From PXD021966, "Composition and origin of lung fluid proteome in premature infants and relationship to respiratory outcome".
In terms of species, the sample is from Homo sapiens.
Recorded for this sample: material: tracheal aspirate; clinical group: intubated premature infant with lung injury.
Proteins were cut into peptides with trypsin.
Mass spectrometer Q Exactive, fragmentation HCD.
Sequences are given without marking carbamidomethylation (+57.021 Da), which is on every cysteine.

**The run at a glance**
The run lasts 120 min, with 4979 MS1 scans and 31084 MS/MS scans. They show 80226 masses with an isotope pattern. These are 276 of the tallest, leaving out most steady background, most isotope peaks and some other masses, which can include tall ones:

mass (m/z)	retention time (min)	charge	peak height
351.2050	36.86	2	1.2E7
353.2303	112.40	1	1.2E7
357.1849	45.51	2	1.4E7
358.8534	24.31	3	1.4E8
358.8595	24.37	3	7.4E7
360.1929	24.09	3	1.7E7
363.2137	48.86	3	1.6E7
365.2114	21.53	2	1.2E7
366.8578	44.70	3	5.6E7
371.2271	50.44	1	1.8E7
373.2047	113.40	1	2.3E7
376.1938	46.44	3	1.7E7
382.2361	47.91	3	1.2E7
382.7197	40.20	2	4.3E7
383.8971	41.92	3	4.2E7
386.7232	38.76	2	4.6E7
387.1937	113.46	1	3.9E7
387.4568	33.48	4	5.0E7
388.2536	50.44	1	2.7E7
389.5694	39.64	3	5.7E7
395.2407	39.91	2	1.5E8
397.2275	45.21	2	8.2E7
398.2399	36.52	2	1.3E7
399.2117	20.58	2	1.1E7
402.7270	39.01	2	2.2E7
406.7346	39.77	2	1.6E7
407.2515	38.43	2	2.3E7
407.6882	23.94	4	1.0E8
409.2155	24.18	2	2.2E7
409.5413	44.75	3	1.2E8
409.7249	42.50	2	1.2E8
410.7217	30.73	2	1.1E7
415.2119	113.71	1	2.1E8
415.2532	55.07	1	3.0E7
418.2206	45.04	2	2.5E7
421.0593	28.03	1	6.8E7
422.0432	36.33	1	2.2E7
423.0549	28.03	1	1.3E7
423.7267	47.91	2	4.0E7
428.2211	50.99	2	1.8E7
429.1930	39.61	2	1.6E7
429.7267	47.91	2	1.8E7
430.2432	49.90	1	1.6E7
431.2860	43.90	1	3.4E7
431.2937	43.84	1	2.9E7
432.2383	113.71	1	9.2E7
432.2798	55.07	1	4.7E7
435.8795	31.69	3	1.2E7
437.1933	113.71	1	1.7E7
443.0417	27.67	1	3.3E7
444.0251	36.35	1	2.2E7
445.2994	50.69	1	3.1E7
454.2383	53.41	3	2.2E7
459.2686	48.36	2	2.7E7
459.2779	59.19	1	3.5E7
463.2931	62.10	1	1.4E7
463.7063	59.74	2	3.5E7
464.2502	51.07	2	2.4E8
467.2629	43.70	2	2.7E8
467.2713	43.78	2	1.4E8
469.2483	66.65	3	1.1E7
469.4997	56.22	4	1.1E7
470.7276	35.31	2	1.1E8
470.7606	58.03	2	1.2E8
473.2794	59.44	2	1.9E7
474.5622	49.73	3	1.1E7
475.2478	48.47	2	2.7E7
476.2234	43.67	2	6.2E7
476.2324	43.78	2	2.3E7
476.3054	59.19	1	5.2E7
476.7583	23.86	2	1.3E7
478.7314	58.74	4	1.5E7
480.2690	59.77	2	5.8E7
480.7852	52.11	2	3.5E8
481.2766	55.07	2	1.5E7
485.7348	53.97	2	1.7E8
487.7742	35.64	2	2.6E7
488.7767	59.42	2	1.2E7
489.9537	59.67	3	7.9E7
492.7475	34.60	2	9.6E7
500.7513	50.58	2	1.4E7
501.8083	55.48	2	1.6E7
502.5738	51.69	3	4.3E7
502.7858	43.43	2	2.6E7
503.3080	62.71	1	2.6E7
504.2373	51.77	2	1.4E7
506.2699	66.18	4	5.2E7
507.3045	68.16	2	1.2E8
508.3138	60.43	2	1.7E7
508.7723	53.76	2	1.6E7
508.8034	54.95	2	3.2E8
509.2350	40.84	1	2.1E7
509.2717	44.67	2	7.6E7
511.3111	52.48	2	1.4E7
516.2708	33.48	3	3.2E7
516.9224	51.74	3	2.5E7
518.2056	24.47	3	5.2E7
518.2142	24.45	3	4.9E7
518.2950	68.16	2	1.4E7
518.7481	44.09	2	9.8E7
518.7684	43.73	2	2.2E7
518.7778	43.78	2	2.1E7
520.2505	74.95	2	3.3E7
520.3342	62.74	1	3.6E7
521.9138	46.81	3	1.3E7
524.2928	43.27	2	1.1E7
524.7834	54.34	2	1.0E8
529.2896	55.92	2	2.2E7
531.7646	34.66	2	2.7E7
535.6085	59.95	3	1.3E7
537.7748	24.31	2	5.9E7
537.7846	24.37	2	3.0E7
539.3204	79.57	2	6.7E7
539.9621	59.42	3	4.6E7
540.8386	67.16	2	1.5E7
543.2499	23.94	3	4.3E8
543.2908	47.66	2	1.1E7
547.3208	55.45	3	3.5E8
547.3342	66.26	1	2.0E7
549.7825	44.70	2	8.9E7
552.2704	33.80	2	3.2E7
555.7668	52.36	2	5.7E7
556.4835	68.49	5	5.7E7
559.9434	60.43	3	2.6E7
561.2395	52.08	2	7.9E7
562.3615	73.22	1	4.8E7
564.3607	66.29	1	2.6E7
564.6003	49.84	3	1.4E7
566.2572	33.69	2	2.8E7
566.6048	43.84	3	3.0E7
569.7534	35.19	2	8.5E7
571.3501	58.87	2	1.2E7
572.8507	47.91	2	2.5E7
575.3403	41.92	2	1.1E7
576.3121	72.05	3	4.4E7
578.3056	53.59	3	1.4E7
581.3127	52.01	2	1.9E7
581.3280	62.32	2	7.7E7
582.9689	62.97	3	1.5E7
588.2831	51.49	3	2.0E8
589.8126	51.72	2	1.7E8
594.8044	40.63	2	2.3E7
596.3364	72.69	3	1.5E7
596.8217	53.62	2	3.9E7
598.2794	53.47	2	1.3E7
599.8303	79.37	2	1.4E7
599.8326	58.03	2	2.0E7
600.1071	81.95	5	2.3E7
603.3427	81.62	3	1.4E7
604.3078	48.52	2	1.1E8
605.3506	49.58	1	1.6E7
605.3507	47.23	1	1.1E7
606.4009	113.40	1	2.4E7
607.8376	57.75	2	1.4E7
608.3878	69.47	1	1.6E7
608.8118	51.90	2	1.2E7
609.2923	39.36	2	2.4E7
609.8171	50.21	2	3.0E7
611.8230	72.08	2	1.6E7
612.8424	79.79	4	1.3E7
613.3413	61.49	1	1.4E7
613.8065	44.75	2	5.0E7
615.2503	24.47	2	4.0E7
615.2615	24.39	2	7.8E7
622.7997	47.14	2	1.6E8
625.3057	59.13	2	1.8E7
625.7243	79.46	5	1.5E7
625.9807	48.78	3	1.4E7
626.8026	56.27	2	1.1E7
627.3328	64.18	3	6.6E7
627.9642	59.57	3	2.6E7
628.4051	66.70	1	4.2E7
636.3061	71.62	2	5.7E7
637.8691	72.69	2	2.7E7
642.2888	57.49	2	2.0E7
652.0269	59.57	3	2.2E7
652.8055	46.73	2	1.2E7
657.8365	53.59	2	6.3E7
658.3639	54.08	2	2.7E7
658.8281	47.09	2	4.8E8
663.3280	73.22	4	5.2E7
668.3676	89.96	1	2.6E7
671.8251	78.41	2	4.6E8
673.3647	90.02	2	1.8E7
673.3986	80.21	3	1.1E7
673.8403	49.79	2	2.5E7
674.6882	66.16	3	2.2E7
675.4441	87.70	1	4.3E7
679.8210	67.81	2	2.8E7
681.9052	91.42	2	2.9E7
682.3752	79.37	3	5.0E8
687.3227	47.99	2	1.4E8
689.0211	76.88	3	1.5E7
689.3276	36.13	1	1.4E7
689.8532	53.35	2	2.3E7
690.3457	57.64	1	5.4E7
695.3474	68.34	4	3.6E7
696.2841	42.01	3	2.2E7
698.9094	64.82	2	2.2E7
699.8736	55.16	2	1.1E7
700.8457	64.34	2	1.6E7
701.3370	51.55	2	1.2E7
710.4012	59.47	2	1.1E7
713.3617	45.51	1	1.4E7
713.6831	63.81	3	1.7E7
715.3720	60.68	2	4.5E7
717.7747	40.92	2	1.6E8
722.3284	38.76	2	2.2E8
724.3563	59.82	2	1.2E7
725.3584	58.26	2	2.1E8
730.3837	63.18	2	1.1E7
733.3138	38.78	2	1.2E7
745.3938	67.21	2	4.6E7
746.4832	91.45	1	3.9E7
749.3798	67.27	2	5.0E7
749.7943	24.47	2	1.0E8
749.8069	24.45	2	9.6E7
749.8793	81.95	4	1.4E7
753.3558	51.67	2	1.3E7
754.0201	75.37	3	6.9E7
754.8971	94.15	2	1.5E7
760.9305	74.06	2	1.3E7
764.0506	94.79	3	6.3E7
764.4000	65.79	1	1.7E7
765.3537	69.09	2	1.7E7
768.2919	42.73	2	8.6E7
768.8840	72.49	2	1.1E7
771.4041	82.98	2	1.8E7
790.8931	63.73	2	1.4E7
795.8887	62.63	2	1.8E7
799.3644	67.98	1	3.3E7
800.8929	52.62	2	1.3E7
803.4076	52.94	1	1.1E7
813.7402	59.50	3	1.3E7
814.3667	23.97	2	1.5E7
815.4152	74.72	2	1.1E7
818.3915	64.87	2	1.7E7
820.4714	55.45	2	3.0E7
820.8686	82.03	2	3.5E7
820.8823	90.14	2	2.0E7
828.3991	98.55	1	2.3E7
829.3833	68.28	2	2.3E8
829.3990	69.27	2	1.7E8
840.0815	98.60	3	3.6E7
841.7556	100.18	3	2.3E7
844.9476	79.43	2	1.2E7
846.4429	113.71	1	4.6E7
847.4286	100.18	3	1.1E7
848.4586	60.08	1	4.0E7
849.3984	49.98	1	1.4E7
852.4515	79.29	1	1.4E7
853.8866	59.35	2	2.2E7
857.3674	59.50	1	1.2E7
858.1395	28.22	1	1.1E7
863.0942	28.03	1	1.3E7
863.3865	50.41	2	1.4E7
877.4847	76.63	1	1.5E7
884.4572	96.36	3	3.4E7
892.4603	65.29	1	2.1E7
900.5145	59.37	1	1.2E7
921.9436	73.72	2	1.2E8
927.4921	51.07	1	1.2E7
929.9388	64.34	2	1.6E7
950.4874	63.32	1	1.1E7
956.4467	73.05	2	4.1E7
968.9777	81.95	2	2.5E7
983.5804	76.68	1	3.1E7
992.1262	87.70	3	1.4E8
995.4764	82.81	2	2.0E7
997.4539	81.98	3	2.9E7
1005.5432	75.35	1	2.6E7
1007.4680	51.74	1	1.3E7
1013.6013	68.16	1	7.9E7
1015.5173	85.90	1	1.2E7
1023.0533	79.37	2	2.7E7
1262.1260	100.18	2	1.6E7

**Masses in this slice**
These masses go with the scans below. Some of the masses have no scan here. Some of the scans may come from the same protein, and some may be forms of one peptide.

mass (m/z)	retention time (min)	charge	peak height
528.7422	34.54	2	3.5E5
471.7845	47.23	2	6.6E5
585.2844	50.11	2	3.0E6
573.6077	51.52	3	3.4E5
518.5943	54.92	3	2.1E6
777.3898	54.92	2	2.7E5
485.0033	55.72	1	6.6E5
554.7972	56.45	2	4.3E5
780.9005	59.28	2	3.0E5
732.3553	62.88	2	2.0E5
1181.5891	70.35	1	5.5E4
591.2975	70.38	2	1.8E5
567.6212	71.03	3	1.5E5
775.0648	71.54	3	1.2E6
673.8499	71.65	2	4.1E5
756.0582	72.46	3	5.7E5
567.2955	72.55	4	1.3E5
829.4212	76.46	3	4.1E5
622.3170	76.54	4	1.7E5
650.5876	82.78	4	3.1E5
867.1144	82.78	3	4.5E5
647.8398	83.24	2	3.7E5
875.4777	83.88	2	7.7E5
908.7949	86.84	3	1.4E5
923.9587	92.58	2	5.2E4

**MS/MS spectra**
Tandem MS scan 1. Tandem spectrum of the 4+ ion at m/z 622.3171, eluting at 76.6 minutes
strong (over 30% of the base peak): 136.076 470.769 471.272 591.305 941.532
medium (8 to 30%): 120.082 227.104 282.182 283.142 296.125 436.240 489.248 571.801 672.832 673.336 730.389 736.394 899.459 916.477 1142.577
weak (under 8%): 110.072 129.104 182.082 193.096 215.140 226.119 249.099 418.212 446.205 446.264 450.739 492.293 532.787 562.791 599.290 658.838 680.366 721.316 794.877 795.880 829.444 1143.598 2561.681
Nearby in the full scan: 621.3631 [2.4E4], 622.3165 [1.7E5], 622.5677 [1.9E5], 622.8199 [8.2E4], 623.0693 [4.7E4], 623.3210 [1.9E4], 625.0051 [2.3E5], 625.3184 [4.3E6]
Peak identities: y1 +Y 182.082, y4 +HLG 489.248, y6 +IQ 730.389, y7 +V 829.444, y8 +S 916.477, y10 +PE 1142.577, y10(2+) 571.801, b6 736.394, b7 +Y 899.459, b9(2+) +PQ 562.791, b10(2+) +G 591.305, b11(2+) +Y 672.832, y12-NH3(2+) 673.336, internal PQ 226.119, internal PE 227.104, internal PQG 283.142, internal YPQG 446.205, internal IQHL 492.293, immonium H 110.072, immonium Y 136.076
ID: HKLDELYPQGYPESVIQHLGY (confidence 99%)
Protein: Mesothelin (MSLN, Q13421)

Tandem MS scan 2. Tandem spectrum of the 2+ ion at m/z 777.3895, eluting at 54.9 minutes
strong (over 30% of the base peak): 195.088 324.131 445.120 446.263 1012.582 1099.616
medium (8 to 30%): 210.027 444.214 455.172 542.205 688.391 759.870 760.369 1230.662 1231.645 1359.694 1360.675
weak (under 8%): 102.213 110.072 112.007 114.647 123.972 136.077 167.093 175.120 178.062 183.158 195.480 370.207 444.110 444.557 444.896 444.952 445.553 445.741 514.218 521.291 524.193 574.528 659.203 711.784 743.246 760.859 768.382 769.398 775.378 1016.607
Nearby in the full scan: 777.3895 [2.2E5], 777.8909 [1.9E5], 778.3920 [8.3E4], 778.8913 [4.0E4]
Peak identities: y1 +R 175.120, y9 1012.582, y10 +S 1099.616, y11 +M 1230.662, y12 +E 1359.694, b2 +GH 195.088, b3 +E 324.131, b4 +M 455.172, b5 +S 542.205, b5-H2O 524.193, a2 167.093, precursor-H2O(2+) 768.382, immonium H 110.072
ID: GHEMSPQVATLIDR (confidence 90%)
Protein: a variant or close relative of Mesothelin (MSLN, Q13421)

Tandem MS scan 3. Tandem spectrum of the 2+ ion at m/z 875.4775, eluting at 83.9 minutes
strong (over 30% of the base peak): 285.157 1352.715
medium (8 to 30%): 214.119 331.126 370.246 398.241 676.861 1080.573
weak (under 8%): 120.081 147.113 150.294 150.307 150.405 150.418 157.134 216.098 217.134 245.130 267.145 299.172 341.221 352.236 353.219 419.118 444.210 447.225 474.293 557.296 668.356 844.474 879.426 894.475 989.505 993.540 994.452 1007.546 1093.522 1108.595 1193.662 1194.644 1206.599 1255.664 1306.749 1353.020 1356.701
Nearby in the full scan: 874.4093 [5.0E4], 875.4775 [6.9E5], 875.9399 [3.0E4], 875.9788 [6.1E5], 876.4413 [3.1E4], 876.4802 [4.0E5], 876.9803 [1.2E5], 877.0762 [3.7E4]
Peak identities: y1 +K 147.113, y4 +DVL 474.293, y7 +EQL 844.474, y8 +Y 1007.546, y9 +T 1108.595, y10 +F 1255.664, y11 +P 1352.715, y11(2+) 676.861, b2 +VN 214.119, b3 +A 285.157, b4 +I 398.241, b3-H2O 267.145, a4 370.246, internal PF-CO 217.134, internal PF 245.130, internal NAI 299.172, immonium F 120.081
ID: VNAIPFTYEQLDVLK (confidence 99%)
Protein: Mesothelin (MSLN, Q13421)
Further peaks fit a co-eluting peptide: SQDILLSVENTVIYR (2+), giving b2 216.098, b3 331.126, b4 444.210, b5 557.296, y7 894.475, y8 993.540, y9 1080.573, y10 1193.662, y11 1306.749

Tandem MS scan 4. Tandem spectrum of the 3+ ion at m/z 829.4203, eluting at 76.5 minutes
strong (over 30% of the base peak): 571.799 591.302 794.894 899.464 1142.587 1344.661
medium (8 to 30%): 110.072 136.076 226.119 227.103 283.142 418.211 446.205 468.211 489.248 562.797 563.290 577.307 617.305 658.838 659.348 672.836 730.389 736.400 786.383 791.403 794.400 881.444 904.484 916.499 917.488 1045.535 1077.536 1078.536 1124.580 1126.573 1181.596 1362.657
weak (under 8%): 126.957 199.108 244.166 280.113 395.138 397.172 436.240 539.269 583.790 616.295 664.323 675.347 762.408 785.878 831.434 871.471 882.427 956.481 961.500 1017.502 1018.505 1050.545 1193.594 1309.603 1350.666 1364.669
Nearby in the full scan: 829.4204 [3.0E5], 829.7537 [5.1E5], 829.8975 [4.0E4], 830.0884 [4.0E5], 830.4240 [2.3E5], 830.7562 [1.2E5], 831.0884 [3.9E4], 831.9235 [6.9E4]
Same neutral mass as scan 1, at another charge and at about the same time. The peaks in common include scan 1's b7, b9(2+), b10(2+), b11(2+), y4, y6, y10 and y10(2+).
Peak identities: y4 489.248, y5 +Q 617.305, y6 +I 730.389, y8 +SV 916.499, y9 +E 1045.535, y10 +P 1142.587, y10(2+) 571.799, y14(2+) 794.400, b6 736.400, b7 +Y 899.464, b9 +PQ 1124.580, b9(2+) 562.797, b10 +G 1181.596, b10(2+) 591.302, b11 +Y 1344.661, b11(2+) 672.836, b13(2+) +PE 785.878, b11-NH3(2+) 664.323, a7 871.471, internal PE-CO 199.108, internal PQ 226.119, internal PE 227.103, internal PQG 283.142, internal YPQG 446.205, immonium H 110.072, immonium Y 136.076
ID: HKLDELYPQGYPESVIQHLGY (confidence 99%)
Protein: Mesothelin (MSLN, Q13421)

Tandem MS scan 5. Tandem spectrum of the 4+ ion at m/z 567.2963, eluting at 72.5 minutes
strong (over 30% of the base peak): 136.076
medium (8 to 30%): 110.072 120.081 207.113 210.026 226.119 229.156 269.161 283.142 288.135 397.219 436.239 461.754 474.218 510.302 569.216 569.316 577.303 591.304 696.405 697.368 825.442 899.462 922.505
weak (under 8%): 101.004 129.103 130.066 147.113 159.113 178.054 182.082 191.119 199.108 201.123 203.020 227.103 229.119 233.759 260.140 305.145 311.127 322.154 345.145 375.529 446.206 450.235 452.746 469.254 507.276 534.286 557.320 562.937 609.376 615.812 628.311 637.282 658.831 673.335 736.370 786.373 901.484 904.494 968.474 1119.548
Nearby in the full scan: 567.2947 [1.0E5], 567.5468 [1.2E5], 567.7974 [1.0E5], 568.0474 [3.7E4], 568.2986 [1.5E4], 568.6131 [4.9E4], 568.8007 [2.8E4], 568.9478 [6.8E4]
Relative to scan 4, the neutral mass is about 220.08 Da lighter. Shared peaks include scan 4's b7 and b10(2+). Shifted by that mass: scan 4's y4 to 269.161 (y2 here), y5 to 397.219 (y3 here), y6 to 510.302 (y4 here), y8 to 696.405 (y6 here), y9 to 825.442 (y7 here).
Peak identities: y2 +HL 269.161, y3 +Q 397.219, y4 +I 510.302, y5 +V 609.376, y6 +S 696.405, y7 +E 825.442, y8 +P 922.505, y8(2+) 461.754, b7 899.462, b7(2+) 450.235, b9(3+) +PQ 375.529, b10(2+) +G 591.304, y8-H2O 904.494, y8-H2O(2+) 452.746, y9-H2O(2+) 534.286, internal PE-CO 199.108, internal LD-CO 201.123, internal PQ 226.119, internal PE 227.103, internal LD 229.119, internal PQG 283.142, internal YPQG 446.206, immonium H 110.072, immonium Y 136.076
ID: HKLDELYPQGYPESVIQHL (confidence 98%)
Protein: Mesothelin (MSLN, Q13421)

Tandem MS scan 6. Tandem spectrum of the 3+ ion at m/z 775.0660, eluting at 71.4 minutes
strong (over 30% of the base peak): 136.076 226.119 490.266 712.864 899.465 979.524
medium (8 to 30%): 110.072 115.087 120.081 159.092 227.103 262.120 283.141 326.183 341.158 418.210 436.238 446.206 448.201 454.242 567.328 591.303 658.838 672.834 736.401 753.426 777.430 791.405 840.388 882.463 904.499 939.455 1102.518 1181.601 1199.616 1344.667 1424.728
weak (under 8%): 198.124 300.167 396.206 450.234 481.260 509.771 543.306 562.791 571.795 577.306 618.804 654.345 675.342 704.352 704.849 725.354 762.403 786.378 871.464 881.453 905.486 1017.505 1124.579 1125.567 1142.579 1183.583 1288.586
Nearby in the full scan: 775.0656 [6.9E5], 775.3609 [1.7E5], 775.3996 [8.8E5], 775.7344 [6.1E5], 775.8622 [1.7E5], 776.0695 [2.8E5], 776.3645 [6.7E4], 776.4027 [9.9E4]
Relative to scan 5, the neutral mass is about 57.02 Da heavier. The peaks in common include scan 5's b7, b7(2+) and b10(2+). Moved by the same mass: that scan's y2 to 326.183 (y3 here), y3 to 454.242 (y4 here), y4 to 567.328 (y5 here), y6 to 753.426 (y7 here), y7 to 882.463 (y8 here).
Peak identities: y3 +HLG 326.183, y4 +Q 454.242, y5 +I 567.328, y7 +SV 753.426, y8 +E 882.463, y9 +P 979.524, y9(2+) 490.266, y10 +Y 1142.579, y10(2+) 571.795, y11 +G 1199.616, y13 +PQ 1424.728, y13(2+) 712.864, b6 736.401, b7 +Y 899.465, b7(2+) 450.234, b9 +PQ 1124.579, b9(2+) 562.791, b10 +G 1181.601, b10(2+) 591.303, b11 +Y 1344.667, b11(2+) 672.834, y9-H2O(2+) 481.260, y10-NH3 1125.567, y13-NH3(2+) 704.352, b7-H2O 881.453, a7 871.464, internal PQ-CO 198.124, internal PQ 226.119, internal PE 227.103, internal PQG 283.141, internal YPQG 446.206, internal PESVIQ 654.345, immonium H 110.072, immonium Y 136.076, y13-NH3(2+) 13C 704.849
ID: HKLDELYPQGYPESVIQHLG (confidence 99%)
Protein: Mesothelin (MSLN, Q13421)

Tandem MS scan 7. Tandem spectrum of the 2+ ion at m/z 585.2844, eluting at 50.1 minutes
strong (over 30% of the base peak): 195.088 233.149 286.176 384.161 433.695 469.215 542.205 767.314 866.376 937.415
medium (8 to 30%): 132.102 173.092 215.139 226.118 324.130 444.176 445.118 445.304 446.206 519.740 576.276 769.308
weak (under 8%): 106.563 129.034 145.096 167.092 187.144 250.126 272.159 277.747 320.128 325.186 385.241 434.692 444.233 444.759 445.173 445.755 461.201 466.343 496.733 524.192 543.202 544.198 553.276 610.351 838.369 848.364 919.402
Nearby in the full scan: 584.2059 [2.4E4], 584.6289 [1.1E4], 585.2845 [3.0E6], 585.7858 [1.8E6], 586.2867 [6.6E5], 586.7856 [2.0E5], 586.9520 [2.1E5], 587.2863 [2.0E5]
Compared with scan 2, the neutral mass is about 384.21 Da lighter. The peaks in common include scan 2's b2, b3 and b5.
Peak identities: y1 +L 132.102, y2 +T 233.149, b2 +GH 195.088, b3 +E 324.130, b5 +MS 542.205, b6(2+) +P 320.128, b7 +Q 767.314, b7(2+) 384.161, b8 +V 866.376, b8(2+) 433.695, b9 +A 937.415, b9(2+) 469.215, b10(2+) +T 519.740, y2-H2O 215.139, y3-H2O 286.176, y4-H2O 385.241, y6-H2O 610.351, b5-H2O 524.192, b8-H2O 848.364, b9-H2O 919.402, a2 167.092, precursor-H2O(2+) 576.276, internal AT-CO 145.096, internal AT 173.092, internal PQ 226.118, internal VAT 272.159, internal PQV 325.186, internal EMSP 445.173
ID: GHEMSPQVATL (confidence 99%)
Protein: a variant or close relative of Mesothelin (MSLN, Q13421)

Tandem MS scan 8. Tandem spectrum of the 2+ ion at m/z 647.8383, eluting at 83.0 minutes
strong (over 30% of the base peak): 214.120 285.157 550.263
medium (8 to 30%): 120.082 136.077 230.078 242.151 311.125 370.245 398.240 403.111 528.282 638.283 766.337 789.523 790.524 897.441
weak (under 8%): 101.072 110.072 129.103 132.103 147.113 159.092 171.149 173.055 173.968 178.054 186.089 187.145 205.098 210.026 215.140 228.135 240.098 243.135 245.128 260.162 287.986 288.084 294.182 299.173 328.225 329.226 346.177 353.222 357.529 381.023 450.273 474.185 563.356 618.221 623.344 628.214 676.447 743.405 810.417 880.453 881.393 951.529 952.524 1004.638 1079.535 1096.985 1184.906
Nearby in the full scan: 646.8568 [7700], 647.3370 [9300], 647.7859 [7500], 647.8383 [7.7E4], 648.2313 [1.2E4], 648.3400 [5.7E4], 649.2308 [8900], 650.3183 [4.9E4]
Compared with scan 3, the neutral mass is about 455.28 Da lighter. The peaks in common include that scan's b2, b3 and b4. Shifted by that mass: that scan's y11 to 897.441 (y7 here).
Peak identities: y1 +L 132.103, y2 +Q 260.162, y7 897.441, b2 +VN 214.120, b3 +A 285.157, b4 +I 398.240, y2-H2O 242.151, y2-NH3 243.135, a4 370.245, internal NAI 299.173, internal PFT 346.177, internal PFTYE 638.283, immonium Q 101.072, immonium F 120.082, immonium Y 136.077
ID: VNAIPFTYEQL (confidence 99%)
Protein: Mesothelin (MSLN, Q13421)

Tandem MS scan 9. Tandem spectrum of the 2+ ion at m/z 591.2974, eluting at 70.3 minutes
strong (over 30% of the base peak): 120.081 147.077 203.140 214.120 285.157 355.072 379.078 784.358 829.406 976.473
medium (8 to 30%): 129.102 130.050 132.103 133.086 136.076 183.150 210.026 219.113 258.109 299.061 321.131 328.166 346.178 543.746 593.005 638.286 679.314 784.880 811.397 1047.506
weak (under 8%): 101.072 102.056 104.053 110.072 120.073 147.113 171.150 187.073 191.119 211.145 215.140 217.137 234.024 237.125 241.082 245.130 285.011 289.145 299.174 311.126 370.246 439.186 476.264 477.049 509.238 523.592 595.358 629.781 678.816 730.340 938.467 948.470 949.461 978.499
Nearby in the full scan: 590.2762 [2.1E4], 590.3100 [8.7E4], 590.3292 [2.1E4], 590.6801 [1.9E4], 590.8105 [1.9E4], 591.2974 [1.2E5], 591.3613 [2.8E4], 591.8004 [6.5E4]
Against scan 8, the neutral mass is about 113.08 Da lighter. Shared peaks include scan 8's b2 and b3. Moved by the same mass: scan 8's y2 to 147.077 (y1 here), y7 to 784.358 (y6 here).
Peak identities: y1 +Q 147.077, y3 +YE 439.186, y6 +PFT 784.358, b2 +VN 214.120, b3 +A 285.157, y1-NH3 130.050, y2-H2O 258.109, internal NAI 299.174, internal PFT-H2O 328.166, internal PFT 346.178, internal PFTYE 638.286, immonium Q 101.072, immonium E 102.056, immonium F 120.081, immonium Y 136.076
ID: VNAIPFTYEQ (confidence 95%)
Protein: Mesothelin (MSLN, Q13421)

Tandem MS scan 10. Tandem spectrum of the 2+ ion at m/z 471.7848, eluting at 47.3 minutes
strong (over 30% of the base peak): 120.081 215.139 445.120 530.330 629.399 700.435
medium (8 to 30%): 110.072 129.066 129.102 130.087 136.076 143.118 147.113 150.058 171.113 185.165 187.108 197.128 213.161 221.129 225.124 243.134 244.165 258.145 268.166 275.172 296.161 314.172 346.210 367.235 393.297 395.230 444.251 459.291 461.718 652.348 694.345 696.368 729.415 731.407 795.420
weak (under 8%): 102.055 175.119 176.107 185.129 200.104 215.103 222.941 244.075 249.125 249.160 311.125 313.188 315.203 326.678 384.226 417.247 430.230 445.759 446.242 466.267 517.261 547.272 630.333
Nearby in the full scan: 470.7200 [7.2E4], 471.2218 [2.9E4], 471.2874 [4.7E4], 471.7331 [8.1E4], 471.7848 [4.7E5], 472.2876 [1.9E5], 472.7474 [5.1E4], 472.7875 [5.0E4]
Peak identities: y1 +K 147.113, y2 +Q 275.172, y3 +A 346.210, y4 +L 459.291, y5 +A 530.330, y6 +V 629.399, y6(2+) 315.203, y7 +A 700.435, b2 +EL 243.134, b3 +A 314.172, y1-H2O 129.102, y1-NH3 130.087, y2-NH3 258.145, b2-H2O 225.124, b3-H2O 296.161, b4-H2O 395.230, b5-H2O 466.267, a1 102.055, a2 215.139, internal AV-CO 143.118, internal AV 171.113, internal LA 185.129, internal AQ 200.104, internal LAQ 313.188, internal ALAQ 384.226
ID: ELAVALAQK (confidence 99%)
Protein: Mesothelin (MSLN, Q13421)

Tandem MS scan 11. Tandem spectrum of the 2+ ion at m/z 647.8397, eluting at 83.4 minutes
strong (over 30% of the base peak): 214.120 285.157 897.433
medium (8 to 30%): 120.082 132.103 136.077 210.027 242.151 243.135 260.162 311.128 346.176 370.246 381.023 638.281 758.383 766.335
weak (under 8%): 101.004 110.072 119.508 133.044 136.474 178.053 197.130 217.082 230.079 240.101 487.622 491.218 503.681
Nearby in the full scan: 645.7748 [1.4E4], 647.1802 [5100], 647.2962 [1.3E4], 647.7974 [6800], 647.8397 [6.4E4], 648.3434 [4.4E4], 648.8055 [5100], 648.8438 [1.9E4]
Same precursor as scan 8 and at about the same time. Recurring here: scan 8's b2, b3, y1, y2 and y7.
Peak identities: y1 +L 132.103, y2 +Q 260.162, y7 897.433, b2 +VN 214.120, b3 +A 285.157, y2-H2O 242.151, y2-NH3 243.135, internal PFT 346.176, internal PFTYE 638.281, immonium F 120.082, immonium Y 136.077
ID: VNAIPFTYEQL (confidence 99%)
Protein: Mesothelin (MSLN, Q13421)

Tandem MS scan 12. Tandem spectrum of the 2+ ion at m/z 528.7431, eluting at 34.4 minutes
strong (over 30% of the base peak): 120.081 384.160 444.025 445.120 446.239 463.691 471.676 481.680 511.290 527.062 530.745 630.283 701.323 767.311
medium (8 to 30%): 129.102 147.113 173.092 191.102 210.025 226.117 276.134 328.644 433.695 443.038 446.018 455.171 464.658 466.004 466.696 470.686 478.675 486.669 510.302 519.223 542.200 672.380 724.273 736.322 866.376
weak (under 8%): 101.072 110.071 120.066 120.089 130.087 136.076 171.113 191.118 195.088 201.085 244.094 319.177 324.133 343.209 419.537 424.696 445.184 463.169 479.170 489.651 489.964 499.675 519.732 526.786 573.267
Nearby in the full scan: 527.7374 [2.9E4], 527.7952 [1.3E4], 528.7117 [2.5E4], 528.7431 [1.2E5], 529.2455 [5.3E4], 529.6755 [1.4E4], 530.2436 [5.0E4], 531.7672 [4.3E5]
Compared with scan 7, the neutral mass is about 113.08 Da lighter. Shared peaks include that scan's b2, b3, b5, b7, b7(2+), b8 and b8(2+). Shifted by that mass: that scan's y2 to 120.066 (y1 here).
Peak identities: y1 +T 120.066, y2 +A 191.102, b2 +GH 195.088, b3 +E 324.133, b4 +M 455.171, b5 +S 542.200, b7 +PQ 767.311, b7(2+) 384.160, b8 +V 866.376, b8(2+) 433.695, y2-H2O 173.092, b8-H2O(2+) 424.696, precursor-H2O(2+) 519.732, immonium Q 101.072, immonium H 110.071
ID: GHEMSPQVAT (confidence 85%)
Protein: a variant or close relative of Mesothelin (MSLN, Q13421)

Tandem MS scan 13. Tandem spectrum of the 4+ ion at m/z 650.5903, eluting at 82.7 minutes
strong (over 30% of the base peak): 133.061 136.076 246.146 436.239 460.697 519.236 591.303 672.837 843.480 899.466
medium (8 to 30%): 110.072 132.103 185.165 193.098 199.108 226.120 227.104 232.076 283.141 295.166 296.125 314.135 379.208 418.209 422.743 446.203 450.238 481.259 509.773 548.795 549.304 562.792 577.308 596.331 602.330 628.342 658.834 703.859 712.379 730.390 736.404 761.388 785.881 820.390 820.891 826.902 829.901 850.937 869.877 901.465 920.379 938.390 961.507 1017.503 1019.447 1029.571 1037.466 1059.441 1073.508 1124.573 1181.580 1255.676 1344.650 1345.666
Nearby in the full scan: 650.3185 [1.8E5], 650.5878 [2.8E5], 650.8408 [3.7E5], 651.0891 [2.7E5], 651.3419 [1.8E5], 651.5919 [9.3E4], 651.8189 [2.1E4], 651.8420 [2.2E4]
Relative to scan 1, the neutral mass is about 113.09 Da heavier. The peaks in common include scan 1's b6, b7, b9(2+), b10(2+) and b11(2+). Shifted by that mass: that scan's y1 to 295.166 (y2 here), y4 to 602.330 (y5 here), y6 to 843.480 (y7 here), y8 to 1029.571 (y9 here), y10 to 1255.676 (y11 here).
Peak identities: y1 +L 132.103, y2 +Y 295.166, y5 +HLG 602.330, y6 +Q 730.390, y7 +I 843.480, y9 +SV 1029.571, y11 +PE 1255.676, y11(2+) 628.342, y15(2+) 850.937, b6 736.404, b7 +Y 899.466, b7(2+) 450.238, b9 +PQ 1124.573, b9(2+) 562.792, b10 +G 1181.580, b10(2+) 591.303, b11 +Y 1344.650, b11(2+) 672.837, b13(2+) +PE 785.881, b14-H2O(2+) 820.390, b14-NH3(2+) 820.891, internal PE-CO 199.108, internal PQ 226.120, internal PE 227.104, internal PQG 283.141, internal PES-H2O 296.125, internal PES 314.135, internal IQH 379.208, internal YPQG 446.203, immonium H 110.072, immonium Y 136.076
ID: HKLDELYPQGYPESVIQHLGYL (confidence 99%)
Protein: Mesothelin (MSLN, Q13421)

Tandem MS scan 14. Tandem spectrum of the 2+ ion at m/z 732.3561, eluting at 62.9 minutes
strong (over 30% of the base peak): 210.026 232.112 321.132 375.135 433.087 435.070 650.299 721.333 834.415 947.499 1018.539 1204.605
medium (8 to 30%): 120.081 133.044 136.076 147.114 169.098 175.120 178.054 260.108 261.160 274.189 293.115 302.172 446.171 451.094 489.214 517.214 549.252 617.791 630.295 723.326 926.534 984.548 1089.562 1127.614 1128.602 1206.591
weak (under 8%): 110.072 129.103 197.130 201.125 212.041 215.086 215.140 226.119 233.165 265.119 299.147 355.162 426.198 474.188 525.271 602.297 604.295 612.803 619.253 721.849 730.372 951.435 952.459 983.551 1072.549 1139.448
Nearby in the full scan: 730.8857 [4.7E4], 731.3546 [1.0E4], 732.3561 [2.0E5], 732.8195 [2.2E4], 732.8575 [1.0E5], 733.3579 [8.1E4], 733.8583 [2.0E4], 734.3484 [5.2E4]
Peak identities: y1 +R 175.120, y4 +QMD 549.252, y5 +T 650.299, y6 +A 721.333, y7 +L 834.415, y8 +L 947.499, y9 +A 1018.539, y10 +A 1089.562, y11 +D 1204.605, b2 +CV 260.108, b3 +D 375.135, b4 +A 446.171, b5 +A 517.214, b6 +L 630.295, y10-NH3 1072.549, a1 133.044, a2 232.112, a5 489.214, a6 602.297
ID: CVDAALLATQMDR (confidence 99%)
Protein: Mesothelin (MSLN, Q13421)

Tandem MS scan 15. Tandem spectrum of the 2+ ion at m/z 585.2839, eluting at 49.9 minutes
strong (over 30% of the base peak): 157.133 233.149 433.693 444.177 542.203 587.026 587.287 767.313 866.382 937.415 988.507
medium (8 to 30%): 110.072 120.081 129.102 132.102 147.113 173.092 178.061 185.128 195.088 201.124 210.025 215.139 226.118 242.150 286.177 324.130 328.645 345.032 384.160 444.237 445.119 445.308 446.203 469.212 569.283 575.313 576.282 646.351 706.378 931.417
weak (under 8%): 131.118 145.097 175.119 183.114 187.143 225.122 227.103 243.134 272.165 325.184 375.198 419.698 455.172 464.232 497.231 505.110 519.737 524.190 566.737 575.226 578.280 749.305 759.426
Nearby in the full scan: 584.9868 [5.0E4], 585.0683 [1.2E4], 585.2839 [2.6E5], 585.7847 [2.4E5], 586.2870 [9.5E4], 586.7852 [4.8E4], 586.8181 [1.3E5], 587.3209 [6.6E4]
The same precursor as scan 7 and at about the same time. Recurring here: scan 7's b7(2+), b8, b8(2+), b9, b9(2+), b10(2+), y1 and y2.
Peak identities: y1 +L 132.102, y2 +T 233.149, b2 +GH 195.088, b3 +E 324.130, b4 +M 455.172, b5 +S 542.203, b7 +PQ 767.313, b7(2+) 384.160, b8 +V 866.382, b8(2+) 433.693, b9 +A 937.415, b9(2+) 469.212, b10(2+) +T 519.737, y2-H2O 215.139, y3-H2O 286.177, b5-H2O 524.190, b7-H2O 749.305, precursor-H2O(2+) 576.282, internal AT-CO 145.097, internal AT 173.092, internal PQ 226.118, internal PQV 325.184, immonium H 110.072
ID: GHEMSPQVATL (confidence 99%)
Protein: a variant or close relative of Mesothelin (MSLN, Q13421)

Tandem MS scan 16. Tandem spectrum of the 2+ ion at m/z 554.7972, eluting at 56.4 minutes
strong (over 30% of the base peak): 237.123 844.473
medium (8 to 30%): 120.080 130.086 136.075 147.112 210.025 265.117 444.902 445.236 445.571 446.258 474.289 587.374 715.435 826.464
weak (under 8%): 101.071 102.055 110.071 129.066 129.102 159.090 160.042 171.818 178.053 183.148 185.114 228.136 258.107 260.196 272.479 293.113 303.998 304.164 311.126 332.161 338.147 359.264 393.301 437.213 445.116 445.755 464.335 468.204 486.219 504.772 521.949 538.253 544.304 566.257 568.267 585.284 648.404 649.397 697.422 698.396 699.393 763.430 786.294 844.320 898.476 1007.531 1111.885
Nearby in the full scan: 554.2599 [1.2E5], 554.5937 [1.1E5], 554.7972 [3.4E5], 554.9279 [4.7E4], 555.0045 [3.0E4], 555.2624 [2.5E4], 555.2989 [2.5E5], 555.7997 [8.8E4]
Against scan 3, the neutral mass is about 641.36 Da lighter. Shared peaks include that scan's y1, y4, y7 and y8.
Peak identities: y1 +K 147.112, y2 +L 260.196, y3 +V 359.264, y4 +D 474.289, y5 +L 587.374, y6 +Q 715.435, y7 +E 844.473, y8 +Y 1007.531, b2 +TY 265.117, y1-H2O 129.102, y1-NH3 130.086, y6-H2O 697.422, y7-H2O 826.464, a2 237.123, internal EQ 258.107, internal YE 293.113, internal EQLD 486.219, immonium Q 101.071, immonium E 102.055, immonium Y 136.075
ID: TYEQLDVLK (confidence 99%)
Protein: Mesothelin (MSLN, Q13421)

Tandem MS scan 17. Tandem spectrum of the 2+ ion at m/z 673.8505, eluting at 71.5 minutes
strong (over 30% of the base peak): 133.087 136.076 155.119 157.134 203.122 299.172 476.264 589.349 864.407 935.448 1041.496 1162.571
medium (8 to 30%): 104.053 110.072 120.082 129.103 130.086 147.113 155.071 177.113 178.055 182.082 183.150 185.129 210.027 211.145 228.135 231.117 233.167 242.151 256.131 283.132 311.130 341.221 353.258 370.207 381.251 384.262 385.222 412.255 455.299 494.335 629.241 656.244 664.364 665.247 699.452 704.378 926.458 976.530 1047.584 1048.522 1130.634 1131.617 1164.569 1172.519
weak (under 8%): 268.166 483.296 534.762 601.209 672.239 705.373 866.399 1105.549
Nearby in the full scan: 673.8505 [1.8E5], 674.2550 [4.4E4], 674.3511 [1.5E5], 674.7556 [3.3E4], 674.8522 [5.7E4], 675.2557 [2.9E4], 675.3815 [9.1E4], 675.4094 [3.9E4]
Peak identities: y4 476.264, y5 +L 589.349, y6 +D 704.378, y7 +C 864.407, y8 +A 935.448, y9 +L 1048.522, y10 +G 1105.549, y11 +G 1162.571, b2 +AL 185.129, b3 +G 242.151, b4 +G 299.172, b5 +L 412.255, b6 +A 483.296, a2 157.134, a5 384.262, a6 455.299, internal LP-CO 183.150, internal LP 211.145, internal LGG 228.135, internal LPG 268.166, internal LGGL 341.221, immonium F 120.082
ID: ALGGLACDLPGRF (confidence 99%)
Protein: Mesothelin (MSLN, Q13421)

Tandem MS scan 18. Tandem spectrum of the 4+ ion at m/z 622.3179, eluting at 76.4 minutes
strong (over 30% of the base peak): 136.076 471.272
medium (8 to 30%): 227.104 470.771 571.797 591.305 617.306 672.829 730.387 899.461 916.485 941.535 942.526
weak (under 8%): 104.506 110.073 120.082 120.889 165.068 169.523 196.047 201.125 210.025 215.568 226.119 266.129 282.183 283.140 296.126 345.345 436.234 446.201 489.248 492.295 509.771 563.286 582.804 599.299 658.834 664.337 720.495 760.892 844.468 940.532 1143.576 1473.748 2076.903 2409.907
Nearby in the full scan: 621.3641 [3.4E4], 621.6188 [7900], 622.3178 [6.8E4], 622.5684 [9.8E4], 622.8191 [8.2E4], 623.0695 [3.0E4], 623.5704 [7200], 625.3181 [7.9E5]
The same precursor as scan 1 and at about the same time. The peaks in common include scan 1's b7, b10(2+), b11(2+), y4, y6, y8 and y10(2+).
Peak identities: y4 489.248, y5 +Q 617.306, y6 +I 730.387, y8 +SV 916.485, y10(2+) +PE 571.797, b7 899.461, b10(2+) +PQG 591.305, b11(2+) +Y 672.829, y10-NH3(2+) 563.286, internal PQG 283.140, internal QHLG 436.234, internal YPQG 446.201, internal IQHL 492.295, immonium H 110.073, immonium Y 136.076
ID: HKLDELYPQGYPESVIQHLGY (confidence 90%)
Protein: Mesothelin (MSLN, Q13421)

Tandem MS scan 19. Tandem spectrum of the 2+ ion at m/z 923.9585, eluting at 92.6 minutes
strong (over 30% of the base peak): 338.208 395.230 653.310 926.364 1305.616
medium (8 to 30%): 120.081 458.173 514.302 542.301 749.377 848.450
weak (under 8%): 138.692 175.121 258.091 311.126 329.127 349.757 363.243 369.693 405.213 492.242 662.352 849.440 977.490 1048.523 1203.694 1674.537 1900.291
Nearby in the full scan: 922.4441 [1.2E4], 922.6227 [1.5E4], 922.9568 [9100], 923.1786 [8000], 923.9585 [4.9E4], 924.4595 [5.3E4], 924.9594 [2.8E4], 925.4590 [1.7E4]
Peak identities: y1 +R 175.121, y3 +TE 405.213, y4 +S 492.242, y6 +GL 662.352, y7 +S 749.377, y8 +V 848.450, y9 +E 977.490, y10 +A 1048.523, y12 +PC 1305.616, y12(2+) 653.310, b3 +(-17.03)-QLL 338.208, b4 +G 395.230, b5 +F 542.301, a5 514.302, internal PC 258.091, internal PCA 329.127, internal PCAE 458.173, immonium F 120.081
ID: (-17.03)-QLLGFPCAEVSGLSTER (confidence 99%)
Protein: Mesothelin (MSLN, Q13421)

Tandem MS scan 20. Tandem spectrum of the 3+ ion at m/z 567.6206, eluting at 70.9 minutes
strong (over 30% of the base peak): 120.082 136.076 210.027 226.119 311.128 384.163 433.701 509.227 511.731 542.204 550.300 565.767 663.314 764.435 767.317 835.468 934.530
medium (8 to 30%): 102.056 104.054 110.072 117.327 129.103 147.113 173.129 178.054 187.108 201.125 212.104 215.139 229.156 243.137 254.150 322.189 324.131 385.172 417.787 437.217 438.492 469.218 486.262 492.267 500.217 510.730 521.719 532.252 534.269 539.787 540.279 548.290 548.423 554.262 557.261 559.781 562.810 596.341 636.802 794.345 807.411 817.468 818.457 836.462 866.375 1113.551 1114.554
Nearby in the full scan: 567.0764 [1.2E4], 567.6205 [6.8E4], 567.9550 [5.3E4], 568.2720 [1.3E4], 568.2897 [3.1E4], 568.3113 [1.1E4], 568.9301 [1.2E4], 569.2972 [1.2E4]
Compared with scan 2, this peptide measures about 147.08 Da heavier. Shared peaks include scan 2's b3 and b5. Moved by the same mass: that scan's y1 to 322.189 (y2 here).
Peak identities: y2 +RF 322.189, y3 +D 437.217, y4 +I 550.300, y6 +TL 764.435, y7 +A 835.468, y8 +V 934.530, b3 +GHE 324.131, b5 +MS 542.204, b7 +PQ 767.317, b7(2+) 384.163, b8(2+) +V 433.701, b9(2+) +A 469.218, y7-H2O 817.468, b6-H2O(2+) 311.128, b10-H2O(2+) 510.730, internal TL 215.139, internal PQ 226.119, immonium E 102.056, immonium M 104.054, immonium H 110.072, immonium F 120.082
ID: GHEMSPQVATLIDRF (confidence 99%)
Protein: a variant or close relative of Mesothelin (MSLN, Q13421)

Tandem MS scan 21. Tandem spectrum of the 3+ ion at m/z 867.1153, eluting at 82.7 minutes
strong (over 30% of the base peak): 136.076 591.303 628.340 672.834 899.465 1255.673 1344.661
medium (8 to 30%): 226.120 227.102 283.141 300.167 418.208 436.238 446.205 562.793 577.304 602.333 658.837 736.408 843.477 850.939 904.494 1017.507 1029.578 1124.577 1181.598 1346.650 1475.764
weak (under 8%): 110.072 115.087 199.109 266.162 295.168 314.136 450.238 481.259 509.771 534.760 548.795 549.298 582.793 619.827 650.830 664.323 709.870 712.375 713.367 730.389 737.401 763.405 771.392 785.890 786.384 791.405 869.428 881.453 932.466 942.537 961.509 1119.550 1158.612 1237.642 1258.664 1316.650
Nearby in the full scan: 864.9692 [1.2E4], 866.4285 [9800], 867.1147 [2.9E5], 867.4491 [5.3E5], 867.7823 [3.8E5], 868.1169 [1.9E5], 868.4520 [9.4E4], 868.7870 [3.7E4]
Same neutral mass as scan 13, in a different charge state and at about the same time. Shared peaks include scan 13's y2, y5, y6, y7, y9, y11, y11(2+) and y15(2+).
Peak identities: y2 +YL 295.168, y5 +HLG 602.333, y6 +Q 730.389, y7 +I 843.477, y8 +V 942.537, y9 +S 1029.578, y10 +E 1158.612, y11 +P 1255.673, y11(2+) 628.340, y12(2+) +Y 709.870, y13 +G 1475.764, y15(2+) +PQ 850.939, y16(2+) +Y 932.466, b2 +HK 266.162, b6 736.408, b7 +Y 899.465, b7(2+) 450.238, b9 +PQ 1124.577, b9(2+) 562.793, b10 +G 1181.598, b10(2+) 591.303, b11 +Y 1344.661, b11(2+) 672.834, b13(2+) +PE 785.890, y6-NH3 713.367, y11-NH3(2+) 619.827, b7-H2O 881.453, b10-NH3(2+) 582.793, b11-NH3(2+) 664.323, internal PE-CO 199.109, internal PQ 226.120, internal PE 227.102, internal PQG 283.141, internal PES 314.136, internal YPQG 446.205, immonium H 110.072, immonium Y 136.076
ID: HKLDELYPQGYPESVIQHLGYL (confidence 99%)
Protein: Mesothelin (MSLN, Q13421)

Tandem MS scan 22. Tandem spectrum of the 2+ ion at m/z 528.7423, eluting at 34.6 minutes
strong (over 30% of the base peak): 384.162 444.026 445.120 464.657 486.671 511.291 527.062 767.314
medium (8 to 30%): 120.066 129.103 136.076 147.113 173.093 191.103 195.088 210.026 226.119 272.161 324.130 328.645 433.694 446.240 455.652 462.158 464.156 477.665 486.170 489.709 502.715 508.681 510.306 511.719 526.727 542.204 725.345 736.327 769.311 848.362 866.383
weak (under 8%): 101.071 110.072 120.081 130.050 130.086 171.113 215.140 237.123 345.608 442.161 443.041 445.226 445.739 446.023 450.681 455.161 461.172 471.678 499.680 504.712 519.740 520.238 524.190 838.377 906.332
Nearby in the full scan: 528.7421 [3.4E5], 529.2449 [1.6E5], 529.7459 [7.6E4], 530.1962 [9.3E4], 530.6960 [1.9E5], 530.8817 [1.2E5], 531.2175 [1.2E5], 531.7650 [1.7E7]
The same precursor as scan 12 and at about the same time. Recurring here: that scan's b3, b5, b7, b7(2+), b8, b8(2+), y1 and y2.
Peak identities: y1 +T 120.066, y2 +A 191.103, b2 +GH 195.088, b3 +E 324.130, b5 +MS 542.204, b7 +PQ 767.314, b7(2+) 384.162, b8 +V 866.383, b8(2+) 433.694, y2-H2O 173.093, y3-H2O 272.161, b5-H2O 524.190, precursor-H2O(2+) 519.740, immonium Q 101.071, immonium H 110.072, precursor-H2O(2+) 13C 520.238
ID: GHEMSPQVAT (confidence 99%)
Protein: a variant or close relative of Mesothelin (MSLN, Q13421)

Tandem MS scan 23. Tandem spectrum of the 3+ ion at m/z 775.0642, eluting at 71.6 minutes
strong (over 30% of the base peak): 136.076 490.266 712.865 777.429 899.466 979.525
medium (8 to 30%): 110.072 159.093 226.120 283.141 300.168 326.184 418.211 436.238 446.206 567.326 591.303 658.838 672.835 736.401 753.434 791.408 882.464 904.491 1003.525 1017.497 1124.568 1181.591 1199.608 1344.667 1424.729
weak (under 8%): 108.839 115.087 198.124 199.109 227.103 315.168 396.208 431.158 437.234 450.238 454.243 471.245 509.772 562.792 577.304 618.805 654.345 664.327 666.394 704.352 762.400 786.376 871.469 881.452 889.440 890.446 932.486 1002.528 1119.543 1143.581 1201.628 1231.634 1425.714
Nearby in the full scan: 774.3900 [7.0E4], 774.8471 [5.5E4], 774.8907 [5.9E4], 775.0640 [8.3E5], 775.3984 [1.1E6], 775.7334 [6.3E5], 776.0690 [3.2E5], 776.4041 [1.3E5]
The same precursor as scan 6 and at about the same time. Recurring here: that scan's y5, y7, y8, y9, y9(2+), y11, y13 and y13(2+).
Peak identities: y3 +HLG 326.184, y4 +Q 454.243, y5 +I 567.326, y6 +V 666.394, y7 +S 753.434, y8 +E 882.464, y9 +P 979.525, y9(2+) 490.266, y11 +GY 1199.608, y13 +PQ 1424.729, y13(2+) 712.865, b6 736.401, b7 +Y 899.466, b7(2+) 450.238, b9 +PQ 1124.568, b9(2+) 562.792, b10 +G 1181.591, b10(2+) 591.303, b11 +Y 1344.667, b11(2+) 672.835, y13-NH3(2+) 704.352, b7-H2O 881.452, a7 871.469, internal PQ-CO 198.124, internal PE-CO 199.109, internal PQ 226.120, internal PE 227.103, internal PQG 283.141, internal YPQG 446.206, internal LDEL 471.245, internal PESVIQ 654.345, immonium H 110.072, immonium Y 136.076
ID: HKLDELYPQGYPESVIQHLG (confidence 99%)
Protein: Mesothelin (MSLN, Q13421)

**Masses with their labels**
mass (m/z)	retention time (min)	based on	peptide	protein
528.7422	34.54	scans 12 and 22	GHEMSPQVAT	a variant or close relative of MSLN
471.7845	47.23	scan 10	ELAVALAQK	MSLN
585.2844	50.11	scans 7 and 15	GHEMSPQVATL	a variant or close relative of MSLN
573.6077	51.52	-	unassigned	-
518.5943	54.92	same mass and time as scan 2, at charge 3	GHEMSPQVATLIDR	a variant or close relative of MSLN
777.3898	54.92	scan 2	GHEMSPQVATLIDR	a variant or close relative of MSLN
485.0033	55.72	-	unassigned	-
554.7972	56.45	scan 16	TYEQLDVLK	MSLN
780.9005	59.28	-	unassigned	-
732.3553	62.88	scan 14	CVDAALLATQMDR	MSLN
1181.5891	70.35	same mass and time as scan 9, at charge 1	VNAIPFTYEQ	MSLN
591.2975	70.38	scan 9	VNAIPFTYEQ	MSLN
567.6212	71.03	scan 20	GHEMSPQVATLIDRF	a variant or close relative of MSLN
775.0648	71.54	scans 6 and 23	HKLDELYPQGYPESVIQHLG	MSLN
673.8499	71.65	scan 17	ALGGLACDLPGRF	MSLN
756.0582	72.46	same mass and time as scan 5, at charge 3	HKLDELYPQGYPESVIQHL	MSLN
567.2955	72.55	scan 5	HKLDELYPQGYPESVIQHL	MSLN
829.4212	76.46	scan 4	HKLDELYPQGYPESVIQHLGY	MSLN
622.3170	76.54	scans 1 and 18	HKLDELYPQGYPESVIQHLGY	MSLN
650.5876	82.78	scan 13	HKLDELYPQGYPESVIQHLGYL	MSLN
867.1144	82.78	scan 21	HKLDELYPQGYPESVIQHLGYL	MSLN
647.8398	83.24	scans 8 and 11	VNAIPFTYEQL	MSLN
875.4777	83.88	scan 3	VNAIPFTYEQLDVLK	MSLN
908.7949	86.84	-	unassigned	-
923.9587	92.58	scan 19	(-17.03)-QLLGFPCAEVSGLSTER	MSLN

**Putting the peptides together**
- Scans 1, 2, 3, 4, 5, 6, 7, 8, 9, 10, 11, 12, 13, 14, 15, 16, 17, 18, 19, 20, 21, 22 and 23: 16 peptides of Mesothelin (MSLN, Q13421) or of its close relatives.